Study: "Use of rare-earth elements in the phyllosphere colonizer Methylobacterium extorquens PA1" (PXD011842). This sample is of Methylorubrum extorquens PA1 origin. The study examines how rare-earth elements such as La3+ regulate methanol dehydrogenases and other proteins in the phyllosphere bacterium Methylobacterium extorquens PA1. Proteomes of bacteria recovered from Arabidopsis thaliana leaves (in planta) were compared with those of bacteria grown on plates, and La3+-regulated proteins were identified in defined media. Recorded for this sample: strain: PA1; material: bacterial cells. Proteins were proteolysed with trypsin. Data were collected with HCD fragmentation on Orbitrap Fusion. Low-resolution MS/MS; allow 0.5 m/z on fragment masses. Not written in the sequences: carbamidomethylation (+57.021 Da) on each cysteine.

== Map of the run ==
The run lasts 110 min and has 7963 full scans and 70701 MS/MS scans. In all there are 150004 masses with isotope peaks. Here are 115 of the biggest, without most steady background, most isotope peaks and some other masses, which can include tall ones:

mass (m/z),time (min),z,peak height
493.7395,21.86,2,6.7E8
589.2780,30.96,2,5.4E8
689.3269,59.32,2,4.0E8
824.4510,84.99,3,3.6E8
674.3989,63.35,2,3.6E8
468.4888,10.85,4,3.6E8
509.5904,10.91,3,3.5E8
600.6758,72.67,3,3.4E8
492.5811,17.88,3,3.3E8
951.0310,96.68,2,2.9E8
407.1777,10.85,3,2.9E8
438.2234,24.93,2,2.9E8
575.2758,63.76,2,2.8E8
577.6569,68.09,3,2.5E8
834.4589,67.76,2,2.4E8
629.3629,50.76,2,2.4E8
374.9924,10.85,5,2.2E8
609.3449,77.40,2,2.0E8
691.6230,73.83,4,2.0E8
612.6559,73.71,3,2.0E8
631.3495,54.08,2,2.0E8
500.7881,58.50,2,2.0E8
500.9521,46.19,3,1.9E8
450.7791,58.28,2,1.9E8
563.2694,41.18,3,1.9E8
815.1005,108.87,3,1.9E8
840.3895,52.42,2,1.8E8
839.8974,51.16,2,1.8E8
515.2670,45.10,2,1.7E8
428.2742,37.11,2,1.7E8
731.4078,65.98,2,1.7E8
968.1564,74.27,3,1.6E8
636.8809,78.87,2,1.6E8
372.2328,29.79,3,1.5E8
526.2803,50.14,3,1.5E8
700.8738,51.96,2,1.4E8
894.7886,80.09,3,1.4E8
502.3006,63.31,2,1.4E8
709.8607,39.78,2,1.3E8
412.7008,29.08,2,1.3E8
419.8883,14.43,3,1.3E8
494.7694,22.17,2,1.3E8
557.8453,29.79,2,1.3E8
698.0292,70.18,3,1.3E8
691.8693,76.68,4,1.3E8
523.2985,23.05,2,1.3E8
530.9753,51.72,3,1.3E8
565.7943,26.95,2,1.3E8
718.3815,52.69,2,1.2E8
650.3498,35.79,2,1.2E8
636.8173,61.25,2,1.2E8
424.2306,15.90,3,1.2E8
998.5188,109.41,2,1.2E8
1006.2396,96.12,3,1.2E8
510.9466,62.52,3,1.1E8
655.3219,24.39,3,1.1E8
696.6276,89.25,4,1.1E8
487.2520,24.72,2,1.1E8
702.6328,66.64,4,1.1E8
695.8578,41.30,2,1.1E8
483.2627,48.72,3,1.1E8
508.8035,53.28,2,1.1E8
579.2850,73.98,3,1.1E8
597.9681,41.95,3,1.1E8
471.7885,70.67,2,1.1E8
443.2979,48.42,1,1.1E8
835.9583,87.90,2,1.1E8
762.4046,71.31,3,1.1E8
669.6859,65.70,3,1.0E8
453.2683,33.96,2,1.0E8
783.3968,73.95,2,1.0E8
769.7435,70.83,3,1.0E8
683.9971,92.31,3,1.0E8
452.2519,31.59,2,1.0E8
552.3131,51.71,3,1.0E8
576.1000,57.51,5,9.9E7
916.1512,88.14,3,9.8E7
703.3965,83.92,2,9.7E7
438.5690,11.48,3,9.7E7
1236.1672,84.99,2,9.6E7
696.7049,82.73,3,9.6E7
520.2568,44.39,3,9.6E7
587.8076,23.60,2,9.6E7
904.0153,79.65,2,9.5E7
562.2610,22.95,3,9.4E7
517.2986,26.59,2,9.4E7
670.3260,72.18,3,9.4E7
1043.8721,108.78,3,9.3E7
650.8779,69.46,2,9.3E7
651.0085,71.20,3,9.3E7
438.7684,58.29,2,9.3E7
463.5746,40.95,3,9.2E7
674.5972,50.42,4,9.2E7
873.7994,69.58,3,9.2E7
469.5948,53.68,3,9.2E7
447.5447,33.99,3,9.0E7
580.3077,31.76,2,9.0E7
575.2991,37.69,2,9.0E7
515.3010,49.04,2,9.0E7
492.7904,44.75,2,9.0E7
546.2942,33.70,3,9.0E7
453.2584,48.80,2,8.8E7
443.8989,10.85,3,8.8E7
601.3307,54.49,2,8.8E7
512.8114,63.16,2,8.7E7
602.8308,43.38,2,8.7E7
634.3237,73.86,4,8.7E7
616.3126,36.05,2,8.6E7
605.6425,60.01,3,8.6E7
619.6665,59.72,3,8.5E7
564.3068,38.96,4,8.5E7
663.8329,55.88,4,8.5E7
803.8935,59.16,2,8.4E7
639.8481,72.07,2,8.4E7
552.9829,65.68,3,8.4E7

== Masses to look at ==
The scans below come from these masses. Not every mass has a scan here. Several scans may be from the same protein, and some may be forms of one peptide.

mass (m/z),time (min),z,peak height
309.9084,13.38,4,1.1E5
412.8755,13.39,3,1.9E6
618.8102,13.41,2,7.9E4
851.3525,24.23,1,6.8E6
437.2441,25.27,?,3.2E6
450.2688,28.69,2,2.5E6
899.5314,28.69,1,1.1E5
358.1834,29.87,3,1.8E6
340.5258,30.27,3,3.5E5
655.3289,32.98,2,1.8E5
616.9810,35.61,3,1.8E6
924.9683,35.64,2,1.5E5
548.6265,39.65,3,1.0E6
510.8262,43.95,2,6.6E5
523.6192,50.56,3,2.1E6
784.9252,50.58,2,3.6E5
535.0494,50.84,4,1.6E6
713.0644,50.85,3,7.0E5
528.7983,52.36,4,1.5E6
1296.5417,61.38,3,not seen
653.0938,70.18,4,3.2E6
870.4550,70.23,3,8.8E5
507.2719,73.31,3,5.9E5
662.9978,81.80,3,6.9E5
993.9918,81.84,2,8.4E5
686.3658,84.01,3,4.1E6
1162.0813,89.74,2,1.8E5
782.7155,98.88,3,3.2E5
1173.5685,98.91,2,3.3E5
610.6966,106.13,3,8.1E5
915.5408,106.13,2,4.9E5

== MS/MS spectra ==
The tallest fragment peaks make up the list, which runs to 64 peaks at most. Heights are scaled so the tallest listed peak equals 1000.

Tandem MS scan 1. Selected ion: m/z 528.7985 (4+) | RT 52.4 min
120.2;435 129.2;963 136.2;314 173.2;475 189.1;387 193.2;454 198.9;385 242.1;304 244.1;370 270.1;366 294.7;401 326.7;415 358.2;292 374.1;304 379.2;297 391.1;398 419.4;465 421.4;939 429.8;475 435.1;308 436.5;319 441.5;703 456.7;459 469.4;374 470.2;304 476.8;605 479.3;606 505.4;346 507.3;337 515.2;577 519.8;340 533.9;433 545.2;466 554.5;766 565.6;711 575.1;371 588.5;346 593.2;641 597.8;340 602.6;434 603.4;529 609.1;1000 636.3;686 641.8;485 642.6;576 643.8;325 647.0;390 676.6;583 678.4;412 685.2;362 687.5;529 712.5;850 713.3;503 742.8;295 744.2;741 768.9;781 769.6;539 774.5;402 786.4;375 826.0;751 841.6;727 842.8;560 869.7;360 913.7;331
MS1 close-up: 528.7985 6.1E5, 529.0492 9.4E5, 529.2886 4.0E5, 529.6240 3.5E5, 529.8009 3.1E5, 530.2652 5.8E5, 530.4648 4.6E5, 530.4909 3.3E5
Proposed peptides:
1) STVFKDLHTIEPEKILNK: 0.90
Protein: Alpha-1,4 glucan phosphorylase (glgP, A0A2N9AT72, Methylorubrum extorquens)
Ions assigned: 120.2 (imm F) | 189.1 (b2) | 374.1 (y3) | 435.1 (b4) | 515.2 (b9++) | 593.2 (y10++) | 636.3 (b11++) | 678.4 (b6) | 841.6 (y7)

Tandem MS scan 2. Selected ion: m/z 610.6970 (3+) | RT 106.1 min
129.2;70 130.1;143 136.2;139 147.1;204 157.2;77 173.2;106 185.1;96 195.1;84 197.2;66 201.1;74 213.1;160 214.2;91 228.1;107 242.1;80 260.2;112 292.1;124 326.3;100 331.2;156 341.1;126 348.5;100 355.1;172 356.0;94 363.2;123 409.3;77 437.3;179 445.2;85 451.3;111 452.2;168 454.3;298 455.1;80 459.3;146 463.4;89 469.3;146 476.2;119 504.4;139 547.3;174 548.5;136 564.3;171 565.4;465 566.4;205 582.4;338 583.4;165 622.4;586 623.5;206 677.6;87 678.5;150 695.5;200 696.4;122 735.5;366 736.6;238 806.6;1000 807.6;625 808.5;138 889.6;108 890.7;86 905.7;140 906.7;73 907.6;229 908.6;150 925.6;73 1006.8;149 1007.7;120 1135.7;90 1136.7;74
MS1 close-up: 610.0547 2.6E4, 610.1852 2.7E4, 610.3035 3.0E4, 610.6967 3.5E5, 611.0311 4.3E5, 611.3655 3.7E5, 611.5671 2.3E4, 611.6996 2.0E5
Proposed peptides:
1) QLLNLIETVALYQAIK: 0.99
Protein: Alpha-1,4 glucan phosphorylase (glgP, A0A2N9AT72, Methylorubrum extorquens)
Ions assigned: 129.2 (y1-H2O) | 130.1 (y1-NH3) | 136.2 (imm Y) | 147.1 (y1) | 260.2 (y2) | 331.2 (y3) | 451.3 (b4-H2O) | 459.3 (y4) | 463.4 (b8++) | 469.3 (b4) | 564.3 (b5-H2O) | 565.4 (b5-NH3) | 566.4 (b5-NH3 iso1) | 582.4 (b5) | 583.4 (b5 iso1) | 622.4 (y5) | 623.5 (y5 iso1) | 677.6 (b12-H2O++ or b6-H2O) | 695.5 (b6) | 735.5 (y6) | 806.6 (y7) | 807.6 (y7 iso1) | 905.7 (y8) | 906.7 (y8 iso1) | 907.6 (b8-H2O) | 908.6 (b8-H2O iso1) | 925.6 (b8) | 1135.7 (y10) | 1136.7 (y10 iso1)

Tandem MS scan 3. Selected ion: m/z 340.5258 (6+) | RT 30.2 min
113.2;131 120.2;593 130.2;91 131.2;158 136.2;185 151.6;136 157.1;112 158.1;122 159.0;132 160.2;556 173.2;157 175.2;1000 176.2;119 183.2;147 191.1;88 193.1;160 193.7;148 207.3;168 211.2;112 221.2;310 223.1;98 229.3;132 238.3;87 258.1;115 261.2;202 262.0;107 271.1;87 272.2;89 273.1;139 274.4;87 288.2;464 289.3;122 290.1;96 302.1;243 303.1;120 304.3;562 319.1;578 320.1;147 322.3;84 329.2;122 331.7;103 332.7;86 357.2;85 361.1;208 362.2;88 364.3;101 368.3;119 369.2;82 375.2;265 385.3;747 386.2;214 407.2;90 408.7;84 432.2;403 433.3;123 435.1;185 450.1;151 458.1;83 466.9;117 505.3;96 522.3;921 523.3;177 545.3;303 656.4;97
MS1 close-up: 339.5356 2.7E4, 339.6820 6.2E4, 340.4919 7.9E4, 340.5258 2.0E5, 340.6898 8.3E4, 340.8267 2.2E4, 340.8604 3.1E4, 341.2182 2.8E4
Proposed peptides: no reliable match

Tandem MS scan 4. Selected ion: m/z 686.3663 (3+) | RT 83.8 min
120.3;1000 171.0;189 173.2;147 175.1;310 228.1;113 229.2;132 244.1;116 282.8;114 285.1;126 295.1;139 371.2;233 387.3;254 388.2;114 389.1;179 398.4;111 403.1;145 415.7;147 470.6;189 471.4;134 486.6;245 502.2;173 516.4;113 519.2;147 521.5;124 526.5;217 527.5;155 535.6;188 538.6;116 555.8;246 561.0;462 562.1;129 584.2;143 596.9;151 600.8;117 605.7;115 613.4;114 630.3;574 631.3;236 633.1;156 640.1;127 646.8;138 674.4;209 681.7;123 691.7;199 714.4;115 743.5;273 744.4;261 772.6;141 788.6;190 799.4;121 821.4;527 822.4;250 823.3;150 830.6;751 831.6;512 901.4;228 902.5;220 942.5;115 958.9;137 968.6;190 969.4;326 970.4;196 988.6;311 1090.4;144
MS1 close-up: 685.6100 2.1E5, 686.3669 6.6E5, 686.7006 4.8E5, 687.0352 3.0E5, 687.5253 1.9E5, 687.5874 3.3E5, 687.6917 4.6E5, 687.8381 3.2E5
Proposed peptides:
1) LRQEFFFTSASLQDLVR: 0.99
Protein: Alpha-1,4 glucan phosphorylase (glgP, A0A2N9AT72, Methylorubrum extorquens)
Ions assigned: 120.3 (imm F) | 175.1 (y1) | 387.3 (y3) | 398.4 (b3) | 502.2 (y4) | 526.5 (b8-H2O++) | 535.6 (b8++) | 613.4 (y5-NH3) | 630.3 (y5) | 631.3 (y5 iso1) | 674.4 (b5) | 714.4 (b12++) | 743.5 (y6) | 821.4 (b6) | 822.4 (b6 iso1) | 830.6 (y7 or y14++) | 901.4 (y8) | 942.5 (b16++) | 968.6 (b7) | 988.6 (y9)

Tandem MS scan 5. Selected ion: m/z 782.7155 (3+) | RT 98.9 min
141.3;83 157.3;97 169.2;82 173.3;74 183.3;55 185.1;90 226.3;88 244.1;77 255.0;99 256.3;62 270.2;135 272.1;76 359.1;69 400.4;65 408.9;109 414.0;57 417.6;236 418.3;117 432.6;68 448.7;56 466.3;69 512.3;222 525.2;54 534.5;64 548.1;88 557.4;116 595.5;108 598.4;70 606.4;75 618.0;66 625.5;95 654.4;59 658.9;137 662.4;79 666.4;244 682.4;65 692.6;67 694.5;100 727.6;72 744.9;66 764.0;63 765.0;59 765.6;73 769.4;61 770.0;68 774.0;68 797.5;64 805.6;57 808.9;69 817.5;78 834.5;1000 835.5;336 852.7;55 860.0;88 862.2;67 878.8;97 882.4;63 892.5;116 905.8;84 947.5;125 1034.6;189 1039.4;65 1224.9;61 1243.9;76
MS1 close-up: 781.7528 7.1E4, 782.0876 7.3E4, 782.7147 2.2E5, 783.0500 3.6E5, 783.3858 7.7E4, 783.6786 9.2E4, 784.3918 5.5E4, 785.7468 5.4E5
Proposed peptides:
1) LAACFMESMASLSIPATGYGIR: 0.99
Protein: Alpha-1,4 glucan phosphorylase (glgP, A0A2N9AT72, Methylorubrum extorquens)
Ions assigned: 173.3 (y3++) | 185.1 (b2) | 255.0 (y4++) | 256.3 (b3) | 270.2 (y2-H2O) | 618.0 (y12++) | 666.4 (y6) | 817.5 (y8-NH3) | 834.5 (y8) | 835.5 (y8 iso1) | 892.5 (y17++) | 947.5 (y9) | 1034.6 (y10)

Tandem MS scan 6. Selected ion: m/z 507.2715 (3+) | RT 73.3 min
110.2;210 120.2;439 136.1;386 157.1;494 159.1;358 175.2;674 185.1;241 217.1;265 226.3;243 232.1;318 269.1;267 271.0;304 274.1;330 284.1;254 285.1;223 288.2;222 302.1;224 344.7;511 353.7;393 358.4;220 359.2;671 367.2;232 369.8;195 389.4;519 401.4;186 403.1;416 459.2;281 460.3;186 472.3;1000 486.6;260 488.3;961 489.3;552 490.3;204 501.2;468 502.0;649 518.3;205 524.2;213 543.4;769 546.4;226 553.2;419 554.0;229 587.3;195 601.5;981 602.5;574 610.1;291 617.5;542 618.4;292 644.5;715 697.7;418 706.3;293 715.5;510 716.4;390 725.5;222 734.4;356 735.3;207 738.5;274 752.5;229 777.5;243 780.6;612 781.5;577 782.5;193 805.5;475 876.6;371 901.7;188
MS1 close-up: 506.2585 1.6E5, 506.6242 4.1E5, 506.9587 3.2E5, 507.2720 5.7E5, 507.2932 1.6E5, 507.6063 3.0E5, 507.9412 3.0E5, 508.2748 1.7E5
Proposed peptides:
1) ERDWFAATALALR: 0.99
Protein: Alpha-1,4 glucan phosphorylase (glgP, A0A2N9AT72, Methylorubrum extorquens)
Ions assigned: 120.2 (imm F) | 157.1 (y1-H2O) | 159.1 (imm W) | 175.2 (y1) | 288.2 (y2) | 358.4 (y7++) | 359.2 (y3) | 401.4 (b3) | 403.1 (b6++) | 472.3 (y4) | 543.4 (y5) | 587.3 (b4) | 644.5 (y6) | 715.5 (y7) | 734.4 (b5) | 735.3 (b5 iso1) | 805.5 (b6) | 876.6 (b7)

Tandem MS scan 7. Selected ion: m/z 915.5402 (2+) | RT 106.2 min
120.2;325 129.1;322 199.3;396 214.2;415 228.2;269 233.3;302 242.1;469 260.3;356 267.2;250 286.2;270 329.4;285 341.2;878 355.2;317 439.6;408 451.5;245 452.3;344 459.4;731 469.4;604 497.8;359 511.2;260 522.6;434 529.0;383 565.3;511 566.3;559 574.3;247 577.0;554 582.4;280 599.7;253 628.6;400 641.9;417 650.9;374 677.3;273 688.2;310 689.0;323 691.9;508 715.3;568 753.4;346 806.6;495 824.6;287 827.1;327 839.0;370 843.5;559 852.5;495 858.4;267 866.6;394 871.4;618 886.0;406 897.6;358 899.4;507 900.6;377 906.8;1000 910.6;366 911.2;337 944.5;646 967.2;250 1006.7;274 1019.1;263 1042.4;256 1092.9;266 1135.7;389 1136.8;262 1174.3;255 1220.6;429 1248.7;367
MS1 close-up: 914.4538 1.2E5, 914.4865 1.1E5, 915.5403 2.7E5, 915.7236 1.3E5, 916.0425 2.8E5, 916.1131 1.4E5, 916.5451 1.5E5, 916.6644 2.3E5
Same neutral mass as scan 2, in a different charge state and at about the same time. Recurring here: scan 2's b4, b5, y2, y4, y7 and y10.
Proposed peptides:
1) QLLNLIETVALYQAIK: 0.98
Protein: Alpha-1,4 glucan phosphorylase (glgP, A0A2N9AT72, Methylorubrum extorquens)
Ions assigned: 129.1 (y1-H2O) | 214.2 (a2) | 242.1 (b2) | 260.3 (y2) | 355.2 (b3) | 451.5 (b4-H2O) | 452.3 (b4-NH3) | 459.4 (y4) | 469.4 (b4) | 582.4 (b5) | 677.3 (b6-H2O) | 806.6 (y7) | 824.6 (b7) | 906.8 (precursor-H2O++) | 1006.7 (y9) | 1135.7 (y10) | 1136.8 (y10 iso1) | 1248.7 (y11)

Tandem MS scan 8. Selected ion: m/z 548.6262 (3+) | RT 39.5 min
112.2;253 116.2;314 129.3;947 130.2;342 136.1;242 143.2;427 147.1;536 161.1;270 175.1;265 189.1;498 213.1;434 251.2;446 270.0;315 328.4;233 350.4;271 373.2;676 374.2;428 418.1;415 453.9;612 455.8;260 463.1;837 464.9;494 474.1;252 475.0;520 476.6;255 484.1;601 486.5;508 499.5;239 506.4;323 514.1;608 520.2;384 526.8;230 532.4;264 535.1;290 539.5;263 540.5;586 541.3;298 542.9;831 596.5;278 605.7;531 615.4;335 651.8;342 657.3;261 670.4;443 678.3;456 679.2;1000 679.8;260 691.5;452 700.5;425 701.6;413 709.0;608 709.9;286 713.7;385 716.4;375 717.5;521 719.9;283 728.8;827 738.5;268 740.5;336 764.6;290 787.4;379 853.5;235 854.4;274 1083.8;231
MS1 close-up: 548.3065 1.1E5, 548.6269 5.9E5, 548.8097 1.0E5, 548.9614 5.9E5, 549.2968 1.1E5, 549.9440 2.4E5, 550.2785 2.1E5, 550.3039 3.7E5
Relative to scan 1, this peptide measures about 468.31 Da lighter. Shared peaks include that scan's b2 and b6. Moved by the same mass: scan 1's y7 to 373.2 (y3 here).
Proposed peptides:
1) STVFKDLHTIEPEK: 0.99
Protein: Alpha-1,4 glucan phosphorylase (glgP, A0A2N9AT72, Methylorubrum extorquens)
Ions assigned: 147.1 (y1) | 161.1 (a2) | 189.1 (b2) | 373.2 (y3) | 455.8 (b8-H2O++) | 464.9 (b8++) | 484.1 (y8++) | 532.4 (y9-H2O++) | 542.9 (precursor-H2O+++) | 596.5 (y10-H2O++) | 605.7 (y10++) | 615.4 (y5) | 678.3 (b6) | 679.2 (y11++) | 716.4 (y6) | 728.8 (y12++) | 853.5 (y7)

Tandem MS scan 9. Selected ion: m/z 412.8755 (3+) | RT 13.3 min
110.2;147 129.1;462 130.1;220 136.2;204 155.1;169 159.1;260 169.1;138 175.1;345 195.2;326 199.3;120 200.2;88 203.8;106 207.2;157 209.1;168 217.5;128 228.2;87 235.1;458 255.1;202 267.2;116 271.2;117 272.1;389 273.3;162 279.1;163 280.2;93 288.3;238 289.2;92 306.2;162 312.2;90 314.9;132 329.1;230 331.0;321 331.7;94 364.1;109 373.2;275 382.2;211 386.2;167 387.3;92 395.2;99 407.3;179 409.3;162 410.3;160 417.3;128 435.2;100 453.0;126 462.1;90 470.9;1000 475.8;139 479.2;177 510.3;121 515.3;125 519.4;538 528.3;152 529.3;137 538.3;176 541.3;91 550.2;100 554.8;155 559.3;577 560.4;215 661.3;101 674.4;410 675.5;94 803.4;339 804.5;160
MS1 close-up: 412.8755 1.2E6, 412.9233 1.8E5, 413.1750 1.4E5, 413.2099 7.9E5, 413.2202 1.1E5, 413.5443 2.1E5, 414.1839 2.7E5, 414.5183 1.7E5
Proposed peptides:
1) KAPHEDWTPR: 0.99
Protein: Alpha-1,4 glucan phosphorylase (glgP, A0A2N9AT72, Methylorubrum extorquens)
Ions assigned: 110.2 (imm H) | 159.1 (imm W) | 175.1 (y1) | 255.1 (y2-NH3) | 272.1 (y2) | 373.2 (y3) | 417.3 (b4-NH3) | 470.9 (y7++) | 519.4 (y8++) | 554.8 (y9++) | 559.3 (y4) | 560.4 (y4 iso1) | 674.4 (y5) | 675.5 (y5 iso1) | 803.4 (y6) | 804.5 (y6 iso1)

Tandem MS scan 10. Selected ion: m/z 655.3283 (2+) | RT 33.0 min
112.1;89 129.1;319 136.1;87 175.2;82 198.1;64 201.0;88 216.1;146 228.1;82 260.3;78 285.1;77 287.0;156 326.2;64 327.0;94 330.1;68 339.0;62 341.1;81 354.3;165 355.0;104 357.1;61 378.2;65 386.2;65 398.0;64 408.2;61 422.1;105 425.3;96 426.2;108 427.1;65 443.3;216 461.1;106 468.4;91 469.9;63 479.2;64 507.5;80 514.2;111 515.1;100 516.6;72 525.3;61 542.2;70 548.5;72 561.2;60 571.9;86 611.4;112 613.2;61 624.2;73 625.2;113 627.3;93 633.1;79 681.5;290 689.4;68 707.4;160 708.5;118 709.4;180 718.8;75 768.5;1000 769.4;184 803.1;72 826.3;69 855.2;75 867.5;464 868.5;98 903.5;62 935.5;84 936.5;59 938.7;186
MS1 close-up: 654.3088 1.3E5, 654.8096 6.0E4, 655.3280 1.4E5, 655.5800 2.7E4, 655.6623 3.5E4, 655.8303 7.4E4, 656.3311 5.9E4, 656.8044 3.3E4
Proposed peptides:
1) GVTNAVSGYAGGTR: 0.99
Protein: Peptide methionine sulfoxide reductase MsrA (msrA, A0AAX3WMP5, Methylorubrum extorquens)
Ions assigned: 129.1 (a2) | 136.1 (imm Y) | 175.2 (y1) | 354.3 (b4-H2O) | 425.3 (b5-H2O) | 443.3 (b5) | 469.9 (y10++) | 525.3 (b6-NH3) | 611.4 (b7-H2O) | 681.5 (y7) | 768.5 (y8) | 769.4 (y8 iso1) | 867.5 (y9) | 868.5 (y9 iso1) | 903.5 (b10-NH3) | 938.7 (y10)

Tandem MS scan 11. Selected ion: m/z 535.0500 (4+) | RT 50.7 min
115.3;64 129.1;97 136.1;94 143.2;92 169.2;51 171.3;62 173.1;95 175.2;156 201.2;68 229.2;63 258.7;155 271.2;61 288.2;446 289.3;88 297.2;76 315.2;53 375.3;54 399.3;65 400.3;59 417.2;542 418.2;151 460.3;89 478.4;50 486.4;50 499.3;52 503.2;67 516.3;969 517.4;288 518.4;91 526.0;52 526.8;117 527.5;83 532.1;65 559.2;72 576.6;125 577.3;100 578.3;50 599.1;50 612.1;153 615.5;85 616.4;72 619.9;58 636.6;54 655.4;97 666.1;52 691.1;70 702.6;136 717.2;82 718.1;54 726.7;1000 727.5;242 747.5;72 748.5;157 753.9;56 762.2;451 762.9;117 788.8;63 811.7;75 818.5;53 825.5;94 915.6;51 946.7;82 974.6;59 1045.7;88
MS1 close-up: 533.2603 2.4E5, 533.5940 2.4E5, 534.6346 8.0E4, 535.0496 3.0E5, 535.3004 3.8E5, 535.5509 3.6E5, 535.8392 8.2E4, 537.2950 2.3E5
Proposed peptides:
1) AAATYVKPLHVAGGDAVVELR: 0.99
Protein: Alpha-1,4 glucan phosphorylase (glgP, A0A2N9AT72, Methylorubrum extorquens)
Ions assigned: 136.1 (imm Y) | 143.2 (b2) | 175.2 (y1) | 258.7 (y4++) | 271.2 (y2-NH3) | 288.2 (y2) | 297.2 (b4-H2O) | 315.2 (b4) | 399.3 (y3-H2O) | 417.2 (y3) | 418.2 (y3 iso1) | 460.3 (b5-H2O) | 499.3 (y4-NH3) | 516.3 (y4) | 517.4 (y4 iso1) | 526.8 (b10++) | 559.2 (b6-H2O) | 576.6 (b11++) | 612.1 (b12++ or y12++) | 615.5 (y5) | 655.4 (b20+++) | 717.2 (y14++) | 726.7 (b15++) | 762.2 (b16++) | 811.7 (b17++)

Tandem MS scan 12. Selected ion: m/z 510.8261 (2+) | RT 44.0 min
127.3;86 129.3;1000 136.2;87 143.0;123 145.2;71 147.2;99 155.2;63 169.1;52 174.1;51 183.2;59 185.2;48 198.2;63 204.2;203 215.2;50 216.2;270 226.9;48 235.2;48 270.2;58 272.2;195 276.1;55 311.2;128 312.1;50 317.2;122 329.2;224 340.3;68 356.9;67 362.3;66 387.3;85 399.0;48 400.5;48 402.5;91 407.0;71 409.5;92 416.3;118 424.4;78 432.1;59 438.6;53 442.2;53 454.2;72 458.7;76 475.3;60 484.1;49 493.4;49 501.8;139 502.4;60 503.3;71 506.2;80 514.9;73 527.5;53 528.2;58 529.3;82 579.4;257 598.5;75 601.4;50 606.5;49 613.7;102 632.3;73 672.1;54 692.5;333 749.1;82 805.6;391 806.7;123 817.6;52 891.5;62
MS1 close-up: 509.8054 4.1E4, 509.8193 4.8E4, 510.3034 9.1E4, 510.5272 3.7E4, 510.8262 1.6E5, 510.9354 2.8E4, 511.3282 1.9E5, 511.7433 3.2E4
Proposed peptides:
1) SKLLYVLGK: 0.99
Protein: Alpha-1,4 glucan phosphorylase (glgP, A0A2N9AT72, Methylorubrum extorquens)
Ions assigned: 129.3 (y1-H2O) | 136.2 (imm Y) | 147.2 (y1) | 198.2 (b2-H2O) | 204.2 (y2) | 216.2 (b2) | 311.2 (b3-H2O) | 317.2 (y3) | 329.2 (b3) | 409.5 (b7++) | 416.3 (y4) | 424.4 (b4-H2O) | 501.8 (precursor-H2O++) | 579.4 (y5) | 692.5 (y6) | 805.6 (y7) | 806.7 (y7 iso1) | 817.6 (b7)

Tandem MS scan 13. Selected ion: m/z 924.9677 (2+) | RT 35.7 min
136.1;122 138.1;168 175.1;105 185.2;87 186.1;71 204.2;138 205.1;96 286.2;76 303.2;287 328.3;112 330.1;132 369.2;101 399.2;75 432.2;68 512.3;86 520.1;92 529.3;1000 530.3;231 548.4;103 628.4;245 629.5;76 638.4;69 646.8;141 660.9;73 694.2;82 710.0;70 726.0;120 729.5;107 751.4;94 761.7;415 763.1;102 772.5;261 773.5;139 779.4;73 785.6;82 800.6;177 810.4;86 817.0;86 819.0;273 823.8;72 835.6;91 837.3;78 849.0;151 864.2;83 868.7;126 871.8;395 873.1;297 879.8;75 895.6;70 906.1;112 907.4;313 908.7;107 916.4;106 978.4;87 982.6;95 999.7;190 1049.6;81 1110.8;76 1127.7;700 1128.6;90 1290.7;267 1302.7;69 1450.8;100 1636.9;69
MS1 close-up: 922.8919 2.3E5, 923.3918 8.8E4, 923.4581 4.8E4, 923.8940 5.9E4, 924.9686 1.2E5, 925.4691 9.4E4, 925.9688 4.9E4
Proposed peptides:
1) IVDACYGAQAATVPEKR: 0.99
Protein: Alpha-1,4 glucan phosphorylase (glgP, A0A2N9AT72, Methylorubrum extorquens)
Ions assigned: 136.1 (imm Y) | 175.1 (y1) | 185.2 (a2) | 286.2 (y2-NH3) | 303.2 (y2) | 328.3 (b3) | 399.2 (b4) | 432.2 (y3) | 512.3 (y4-NH3) | 529.3 (y4) | 530.3 (y4 iso1) | 628.4 (y5) | 629.5 (y5 iso1) | 726.0 (y13++) | 729.5 (y6) | 751.4 (a7) | 761.7 (y14++) | 779.4 (b7) | 800.6 (y7) | 819.0 (y15++) | 868.7 (y16++) | 871.8 (y8) | 978.4 (b9) | 982.6 (y9-NH3) | 999.7 (y9) | 1049.6 (b10) | 1110.8 (y11-NH3) | 1127.7 (y11) | 1128.6 (y11 iso1) | 1290.7 (y12) | 1302.7 (b13-H2O) | 1450.8 (y13) | 1636.9 (y15)

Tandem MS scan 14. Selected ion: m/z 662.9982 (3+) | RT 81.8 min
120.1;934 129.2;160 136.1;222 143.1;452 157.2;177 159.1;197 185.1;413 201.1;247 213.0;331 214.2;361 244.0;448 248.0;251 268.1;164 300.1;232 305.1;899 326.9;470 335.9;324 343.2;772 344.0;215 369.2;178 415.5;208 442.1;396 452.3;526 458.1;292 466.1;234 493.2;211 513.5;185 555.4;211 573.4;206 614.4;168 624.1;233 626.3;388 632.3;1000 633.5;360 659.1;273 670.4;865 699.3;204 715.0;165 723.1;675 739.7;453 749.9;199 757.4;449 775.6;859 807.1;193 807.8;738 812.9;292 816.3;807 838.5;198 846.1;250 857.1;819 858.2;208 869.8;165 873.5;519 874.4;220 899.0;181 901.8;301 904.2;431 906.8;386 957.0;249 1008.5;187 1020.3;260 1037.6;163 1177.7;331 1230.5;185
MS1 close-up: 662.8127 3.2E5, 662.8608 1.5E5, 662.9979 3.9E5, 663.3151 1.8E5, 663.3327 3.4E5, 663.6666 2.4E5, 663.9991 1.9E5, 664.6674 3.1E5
Proposed peptides:
1) LAAALDAIADGTFSPDDPAR: 0.99
Protein: Alpha-1,4 glucan phosphorylase (glgP, A0A2N9AT72, Methylorubrum extorquens)
Ions assigned: 120.1 (imm F) | 157.2 (a2 or y1-H2O) | 185.1 (b2) | 335.9 (y6++) | 343.2 (y3) | 458.1 (y4) | 555.4 (b6) | 573.4 (y5) | 626.3 (b7) | 670.4 (y6) | 757.4 (y7) | 901.8 (y18++) | 904.2 (y8) | 906.8 (b19++) | 1177.7 (y11) | 1230.5 (b13 or y12-H2O)

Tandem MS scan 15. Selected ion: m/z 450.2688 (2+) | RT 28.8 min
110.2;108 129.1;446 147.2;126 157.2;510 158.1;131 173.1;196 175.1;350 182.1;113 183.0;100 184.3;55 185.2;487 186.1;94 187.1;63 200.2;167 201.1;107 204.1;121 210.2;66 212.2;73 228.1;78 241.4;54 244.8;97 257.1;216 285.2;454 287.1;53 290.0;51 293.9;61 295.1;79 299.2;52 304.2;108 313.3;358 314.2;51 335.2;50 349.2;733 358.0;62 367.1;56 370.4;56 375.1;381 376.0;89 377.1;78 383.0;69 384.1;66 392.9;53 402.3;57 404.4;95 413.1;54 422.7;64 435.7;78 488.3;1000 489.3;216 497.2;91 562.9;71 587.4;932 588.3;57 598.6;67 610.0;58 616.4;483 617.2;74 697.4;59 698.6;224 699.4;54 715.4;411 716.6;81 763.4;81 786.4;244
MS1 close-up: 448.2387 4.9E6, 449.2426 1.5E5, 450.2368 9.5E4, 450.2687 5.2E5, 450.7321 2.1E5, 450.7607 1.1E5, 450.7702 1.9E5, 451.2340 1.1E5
Proposed peptides:
1) LAQVIAER: 0.99
Protein: Alpha-1,4 glucan phosphorylase (glgP, A0A2N9AT72, Methylorubrum extorquens)
Ions assigned: 157.2 (a2) | 175.1 (y1) | 185.2 (b2) | 244.8 (y4++) | 285.2 (a3) | 287.1 (y2-NH3) | 304.2 (y2) | 313.3 (b3) | 375.1 (y3) | 376.0 (y3 iso1) | 488.3 (y4) | 489.3 (y4 iso1) | 587.4 (y5) | 588.3 (y5 iso1) | 715.4 (y6) | 786.4 (y7)

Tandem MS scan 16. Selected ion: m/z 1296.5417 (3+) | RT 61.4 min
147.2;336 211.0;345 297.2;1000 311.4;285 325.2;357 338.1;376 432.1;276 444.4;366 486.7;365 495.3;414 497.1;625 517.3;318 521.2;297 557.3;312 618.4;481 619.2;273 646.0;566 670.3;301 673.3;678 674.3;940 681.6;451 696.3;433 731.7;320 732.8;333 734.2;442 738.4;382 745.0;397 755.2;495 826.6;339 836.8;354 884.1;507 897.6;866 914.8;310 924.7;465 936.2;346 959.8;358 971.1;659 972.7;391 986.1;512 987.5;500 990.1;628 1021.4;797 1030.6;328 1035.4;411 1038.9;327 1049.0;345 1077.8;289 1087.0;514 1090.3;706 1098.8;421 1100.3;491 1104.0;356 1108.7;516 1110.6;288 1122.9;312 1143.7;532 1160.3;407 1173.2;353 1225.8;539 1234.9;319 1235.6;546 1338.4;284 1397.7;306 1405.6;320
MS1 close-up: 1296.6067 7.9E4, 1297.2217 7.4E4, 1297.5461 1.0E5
Proposed peptides: not identified

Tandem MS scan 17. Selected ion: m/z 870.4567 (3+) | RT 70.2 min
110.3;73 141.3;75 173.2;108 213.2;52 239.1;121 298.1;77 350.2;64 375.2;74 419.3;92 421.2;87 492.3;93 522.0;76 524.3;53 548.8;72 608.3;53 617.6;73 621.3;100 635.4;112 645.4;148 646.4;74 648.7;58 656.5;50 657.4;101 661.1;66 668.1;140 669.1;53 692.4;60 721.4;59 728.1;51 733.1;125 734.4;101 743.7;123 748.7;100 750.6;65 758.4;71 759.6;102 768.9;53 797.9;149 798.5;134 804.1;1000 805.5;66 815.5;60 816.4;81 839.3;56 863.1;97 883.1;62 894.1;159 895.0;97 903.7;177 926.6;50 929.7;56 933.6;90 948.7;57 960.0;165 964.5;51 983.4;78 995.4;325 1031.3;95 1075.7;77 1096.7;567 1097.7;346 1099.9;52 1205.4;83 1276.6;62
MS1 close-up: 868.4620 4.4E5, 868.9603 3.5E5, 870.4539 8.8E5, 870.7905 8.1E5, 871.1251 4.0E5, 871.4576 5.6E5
Proposed peptides:
1) SLPDHAAIQLNDTHPAIAVPELMR: 0.99
Protein: a variant or close relative of Alpha-1,4 glucan phosphorylase (glgP, A0A2N9AT72, Methylorubrum extorquens)
Ions assigned: 110.3 (imm H) | 173.2 (a2) | 298.1 (b3) | 419.3 (y3) | 617.6 (y11++) | 621.3 (b6) | 645.4 (y5) | 646.4 (y5 iso1) | 668.1 (y12++) | 692.4 (b7) | 733.1 (y20+++) | 748.7 (b14-H2O++) | 798.5 (y7-NH3) | 804.1 (y22+++) | 805.5 (b8) | 815.5 (y7) | 894.1 (y16-H2O++) | 933.6 (b9 or b18++) | 995.4 (y18++) | 1096.7 (y10) | 1097.7 (y10 iso1) | 1205.4 (y22++)

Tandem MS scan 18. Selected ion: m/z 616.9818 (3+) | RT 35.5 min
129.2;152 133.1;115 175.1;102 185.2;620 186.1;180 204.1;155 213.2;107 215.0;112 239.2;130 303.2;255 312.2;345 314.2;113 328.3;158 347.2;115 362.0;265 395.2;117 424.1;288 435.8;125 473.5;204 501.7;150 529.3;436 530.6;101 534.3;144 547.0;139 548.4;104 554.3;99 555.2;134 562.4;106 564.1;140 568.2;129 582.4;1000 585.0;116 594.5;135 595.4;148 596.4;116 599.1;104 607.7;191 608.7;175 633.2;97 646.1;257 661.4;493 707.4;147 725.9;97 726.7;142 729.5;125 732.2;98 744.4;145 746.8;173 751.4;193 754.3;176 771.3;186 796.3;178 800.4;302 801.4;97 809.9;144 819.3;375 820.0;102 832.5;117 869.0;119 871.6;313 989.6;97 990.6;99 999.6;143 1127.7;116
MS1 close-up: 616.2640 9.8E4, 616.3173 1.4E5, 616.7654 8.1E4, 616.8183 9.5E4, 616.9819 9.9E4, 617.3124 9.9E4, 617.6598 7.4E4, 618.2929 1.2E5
Same neutral mass as scan 13, at another charge and at about the same time. Recurring here: scan 13's y4, y6, y7, y8, y9, y11, y13++ and y15++.
Proposed peptides:
1) IVDACYGAQAATVPEKR: 0.99
Protein: Alpha-1,4 glucan phosphorylase (glgP, A0A2N9AT72, Methylorubrum extorquens)
Ions assigned: 175.1 (y1) | 185.2 (a2) | 213.2 (b2) | 303.2 (y2) | 328.3 (b3) | 529.3 (y4) | 646.1 (y12++) | 725.9 (y13++) | 729.5 (y6) | 800.4 (y7) | 801.4 (y7 iso1) | 819.3 (y15++) | 871.6 (y8) | 999.6 (y9) | 1127.7 (y11)

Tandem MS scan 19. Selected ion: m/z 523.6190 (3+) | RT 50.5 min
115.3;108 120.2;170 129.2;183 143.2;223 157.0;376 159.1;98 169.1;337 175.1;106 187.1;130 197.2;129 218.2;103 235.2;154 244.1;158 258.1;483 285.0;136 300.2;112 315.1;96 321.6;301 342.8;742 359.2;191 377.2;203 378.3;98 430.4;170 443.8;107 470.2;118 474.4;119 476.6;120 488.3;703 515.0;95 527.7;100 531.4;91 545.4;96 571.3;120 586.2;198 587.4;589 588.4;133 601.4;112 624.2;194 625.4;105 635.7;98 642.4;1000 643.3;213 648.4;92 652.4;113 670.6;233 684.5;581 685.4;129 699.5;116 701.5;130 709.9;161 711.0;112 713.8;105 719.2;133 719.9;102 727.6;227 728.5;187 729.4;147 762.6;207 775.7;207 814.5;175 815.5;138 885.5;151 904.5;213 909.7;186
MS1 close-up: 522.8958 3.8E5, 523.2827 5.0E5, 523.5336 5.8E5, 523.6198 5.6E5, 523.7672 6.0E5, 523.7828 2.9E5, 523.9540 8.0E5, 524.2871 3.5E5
Proposed peptides:
1) LWKAEADAPVELAR: 0.99
Protein: Alpha-1,4 glucan phosphorylase (glgP, A0A2N9AT72, Methylorubrum extorquens)
Ions assigned: 157.0 (y1-H2O) | 159.1 (imm W) | 175.1 (y1) | 300.2 (b2) | 342.8 (y6++) | 359.2 (y3) | 488.3 (y4) | 571.3 (y11++) | 587.4 (y5) | 588.4 (y5 iso1) | 635.7 (y12++) | 684.5 (y6) | 685.4 (y6 iso1) | 699.5 (b6) | 814.5 (b7) | 885.5 (b8)

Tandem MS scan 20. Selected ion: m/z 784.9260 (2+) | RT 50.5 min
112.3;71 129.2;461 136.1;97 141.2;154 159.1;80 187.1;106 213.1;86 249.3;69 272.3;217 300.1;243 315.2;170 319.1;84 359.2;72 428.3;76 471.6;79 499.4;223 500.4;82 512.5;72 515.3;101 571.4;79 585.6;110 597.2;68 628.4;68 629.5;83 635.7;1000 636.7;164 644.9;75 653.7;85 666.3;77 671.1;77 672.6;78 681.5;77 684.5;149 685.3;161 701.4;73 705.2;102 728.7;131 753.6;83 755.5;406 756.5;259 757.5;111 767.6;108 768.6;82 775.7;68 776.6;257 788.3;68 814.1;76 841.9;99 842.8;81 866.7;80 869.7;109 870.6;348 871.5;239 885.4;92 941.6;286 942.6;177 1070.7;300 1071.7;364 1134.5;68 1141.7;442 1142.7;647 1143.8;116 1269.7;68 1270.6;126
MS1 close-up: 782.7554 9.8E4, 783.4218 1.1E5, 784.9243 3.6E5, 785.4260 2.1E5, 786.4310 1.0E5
Same neutral mass as scan 19, at another charge and at about the same time. Shared peaks include that scan's b8, y6, y11++ and y12++.
Proposed peptides:
1) LWKAEADAPVELAR: 0.99
Protein: Alpha-1,4 glucan phosphorylase (glgP, A0A2N9AT72, Methylorubrum extorquens)
Ions assigned: 159.1 (imm W) | 272.3 (a2) | 428.3 (b3) | 499.4 (b4) | 500.4 (b4 iso1) | 571.4 (y11++) | 628.4 (b5) | 635.7 (y12++) | 681.5 (b6-H2O) | 684.5 (y6) | 728.7 (y13++) | 755.5 (y7) | 756.5 (y7 iso1) | 870.6 (y8) | 871.5 (y8 iso1) | 885.4 (b8) | 941.6 (y9) | 942.6 (y9 iso1) | 1070.7 (y10) | 1141.7 (y11) | 1269.7 (y12)

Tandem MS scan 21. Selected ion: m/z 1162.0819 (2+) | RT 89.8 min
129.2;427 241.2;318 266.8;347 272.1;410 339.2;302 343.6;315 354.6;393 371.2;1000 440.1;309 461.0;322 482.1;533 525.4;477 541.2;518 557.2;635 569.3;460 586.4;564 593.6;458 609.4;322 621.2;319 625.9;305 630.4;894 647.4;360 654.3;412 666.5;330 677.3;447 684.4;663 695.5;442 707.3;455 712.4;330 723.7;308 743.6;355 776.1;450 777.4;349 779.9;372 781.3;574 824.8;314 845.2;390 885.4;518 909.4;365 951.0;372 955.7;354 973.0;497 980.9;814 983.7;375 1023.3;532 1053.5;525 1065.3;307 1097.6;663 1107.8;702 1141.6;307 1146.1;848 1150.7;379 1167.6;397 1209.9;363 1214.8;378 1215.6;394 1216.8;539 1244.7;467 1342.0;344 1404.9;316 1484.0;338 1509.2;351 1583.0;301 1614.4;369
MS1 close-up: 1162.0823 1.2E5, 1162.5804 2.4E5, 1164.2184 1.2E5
Proposed peptides:
1) DLGVDLAGVEGAEPDAALGNGGLGR: 0.90
Protein: Alpha-1,4 glucan phosphorylase (glgP, A0A2N9AT72, Methylorubrum extorquens)
Ions assigned: 630.4 (y7) | 684.4 (b7) | 743.6 (y8) | 885.4 (y10) | 1097.6 (y12) | 1583.0 (y17)

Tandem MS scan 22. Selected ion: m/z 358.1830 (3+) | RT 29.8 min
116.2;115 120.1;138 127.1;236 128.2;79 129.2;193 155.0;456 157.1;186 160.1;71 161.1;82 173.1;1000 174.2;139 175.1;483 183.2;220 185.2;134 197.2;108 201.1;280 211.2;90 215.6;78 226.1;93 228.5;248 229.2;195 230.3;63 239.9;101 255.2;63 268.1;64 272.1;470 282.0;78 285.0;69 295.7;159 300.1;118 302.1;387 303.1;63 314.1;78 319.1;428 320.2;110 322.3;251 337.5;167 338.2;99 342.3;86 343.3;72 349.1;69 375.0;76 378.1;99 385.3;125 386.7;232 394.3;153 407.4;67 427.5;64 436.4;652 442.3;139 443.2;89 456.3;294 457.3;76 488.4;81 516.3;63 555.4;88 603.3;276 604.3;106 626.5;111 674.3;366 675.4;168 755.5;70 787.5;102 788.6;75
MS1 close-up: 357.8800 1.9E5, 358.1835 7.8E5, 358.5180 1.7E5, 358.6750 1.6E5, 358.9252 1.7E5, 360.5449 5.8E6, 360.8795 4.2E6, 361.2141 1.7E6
Proposed peptides:
1) MGPLAFHGSR: 0.99
Protein: Alpha-1,4 glucan phosphorylase (glgP, A0A2N9AT72, Methylorubrum extorquens)
Ions assigned: 120.1 (imm F) | 157.1 (y1-H2O) | 160.1 (y3++) | 161.1 (a2) | 175.1 (y1) | 268.1 (b3-H2O) | 300.1 (b6-H2O++) | 302.1 (y5++) | 319.1 (y3) | 394.3 (y7++) | 456.3 (y4) | 457.3 (y4 iso1) | 603.3 (y5) | 604.3 (y5 iso1) | 674.3 (y6) | 675.4 (y6 iso1) | 787.5 (y7)

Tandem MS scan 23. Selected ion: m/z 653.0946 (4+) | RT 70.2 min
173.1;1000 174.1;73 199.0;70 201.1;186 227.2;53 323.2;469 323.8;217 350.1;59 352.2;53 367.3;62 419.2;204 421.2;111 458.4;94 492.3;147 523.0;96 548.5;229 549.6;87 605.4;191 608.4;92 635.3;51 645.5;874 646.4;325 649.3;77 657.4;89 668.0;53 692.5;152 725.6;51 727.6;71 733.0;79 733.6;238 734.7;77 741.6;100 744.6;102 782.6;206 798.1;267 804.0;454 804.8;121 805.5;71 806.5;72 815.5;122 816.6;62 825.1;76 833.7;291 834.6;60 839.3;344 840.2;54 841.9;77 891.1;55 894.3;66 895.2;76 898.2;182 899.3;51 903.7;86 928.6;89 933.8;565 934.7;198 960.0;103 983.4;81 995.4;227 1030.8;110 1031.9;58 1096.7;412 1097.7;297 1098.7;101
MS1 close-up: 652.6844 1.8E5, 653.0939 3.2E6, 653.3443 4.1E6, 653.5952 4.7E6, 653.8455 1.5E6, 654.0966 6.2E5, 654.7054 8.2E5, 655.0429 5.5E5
The same neutral mass as scan 17, at another charge and at about the same time. Shared peaks include that scan's b8, y3, y5, y7, y10, y12++, y18++ and y22+++.
Proposed peptides:
1) SLPDHAAIQLNDTHPAIAVPELMR: 0.99
Protein: a variant or close relative of Alpha-1,4 glucan phosphorylase (glgP, A0A2N9AT72, Methylorubrum extorquens)
Ions assigned: 173.1 (a2) | 201.1 (b2) | 323.2 (y5++) | 419.2 (y3) | 548.5 (y4) | 549.6 (y4 iso1) | 645.5 (y5) | 646.4 (y5 iso1) | 668.0 (y12++) | 692.5 (b7) | 725.6 (y13++) | 744.6 (y6) | 782.6 (y14++) | 804.0 (y22+++) | 805.5 (b8) | 815.5 (y7) | 816.6 (y7 iso1) | 839.3 (y15++) | 898.2 (b17++) | 928.6 (y8) | 933.8 (b18++ or b9) | 960.0 (y17++) | 983.4 (b19++) | 995.4 (y18++) | 1030.8 (y19++) | 1096.7 (y10) | 1097.7 (y10 iso1)

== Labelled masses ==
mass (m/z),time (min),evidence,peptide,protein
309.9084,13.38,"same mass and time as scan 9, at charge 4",KAPHEDWTPR,glgP
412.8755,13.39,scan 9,KAPHEDWTPR,glgP
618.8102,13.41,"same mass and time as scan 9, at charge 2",KAPHEDWTPR,glgP
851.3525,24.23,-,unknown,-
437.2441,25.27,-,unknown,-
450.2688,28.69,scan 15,LAQVIAER,glgP
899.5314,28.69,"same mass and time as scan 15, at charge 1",LAQVIAER,glgP
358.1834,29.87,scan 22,MGPLAFHGSR,glgP
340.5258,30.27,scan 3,unknown,-
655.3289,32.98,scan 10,GVTNAVSGYAGGTR,msrA
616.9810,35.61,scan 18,IVDACYGAQAATVPEKR,glgP
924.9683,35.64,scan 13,IVDACYGAQAATVPEKR,glgP
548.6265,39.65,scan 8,STVFKDLHTIEPEK,glgP
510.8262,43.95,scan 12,SKLLYVLGK,glgP
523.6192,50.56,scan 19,LWKAEADAPVELAR,glgP
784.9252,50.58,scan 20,LWKAEADAPVELAR,glgP
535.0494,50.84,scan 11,AAATYVKPLHVAGGDAVVELR,glgP
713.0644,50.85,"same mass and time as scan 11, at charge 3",AAATYVKPLHVAGGDAVVELR,glgP
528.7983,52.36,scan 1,STVFKDLHTIEPEKILNK,glgP
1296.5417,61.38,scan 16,unknown,-
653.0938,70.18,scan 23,SLPDHAAIQLNDTHPAIAVPELMR,a variant or close relative of glgP
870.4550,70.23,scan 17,SLPDHAAIQLNDTHPAIAVPELMR,a variant or close relative of glgP
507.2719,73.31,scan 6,ERDWFAATALALR,glgP
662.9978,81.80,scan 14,LAAALDAIADGTFSPDDPAR,glgP
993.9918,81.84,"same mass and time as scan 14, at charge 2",LAAALDAIADGTFSPDDPAR,glgP
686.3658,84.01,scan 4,LRQEFFFTSASLQDLVR,glgP
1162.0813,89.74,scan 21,DLGVDLAGVEGAEPDAALGNGGLGR,glgP
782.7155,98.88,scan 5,LAACFMESMASLSIPATGYGIR,glgP
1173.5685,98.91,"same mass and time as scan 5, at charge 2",LAACFMESMASLSIPATGYGIR,glgP
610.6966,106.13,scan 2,QLLNLIETVALYQAIK,glgP
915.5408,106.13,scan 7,QLLNLIETVALYQAIK,glgP

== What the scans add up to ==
- Scans 1, 2, 4, 5, 6, 7, 8, 9, 11, 12, 13, 14, 15, 17, 18, 19, 20, 21, 22 and 23: 16 peptides of Alpha-1,4 glucan phosphorylase (glgP, A0A2N9AT72, Methylorubrum extorquens) or of its close relatives.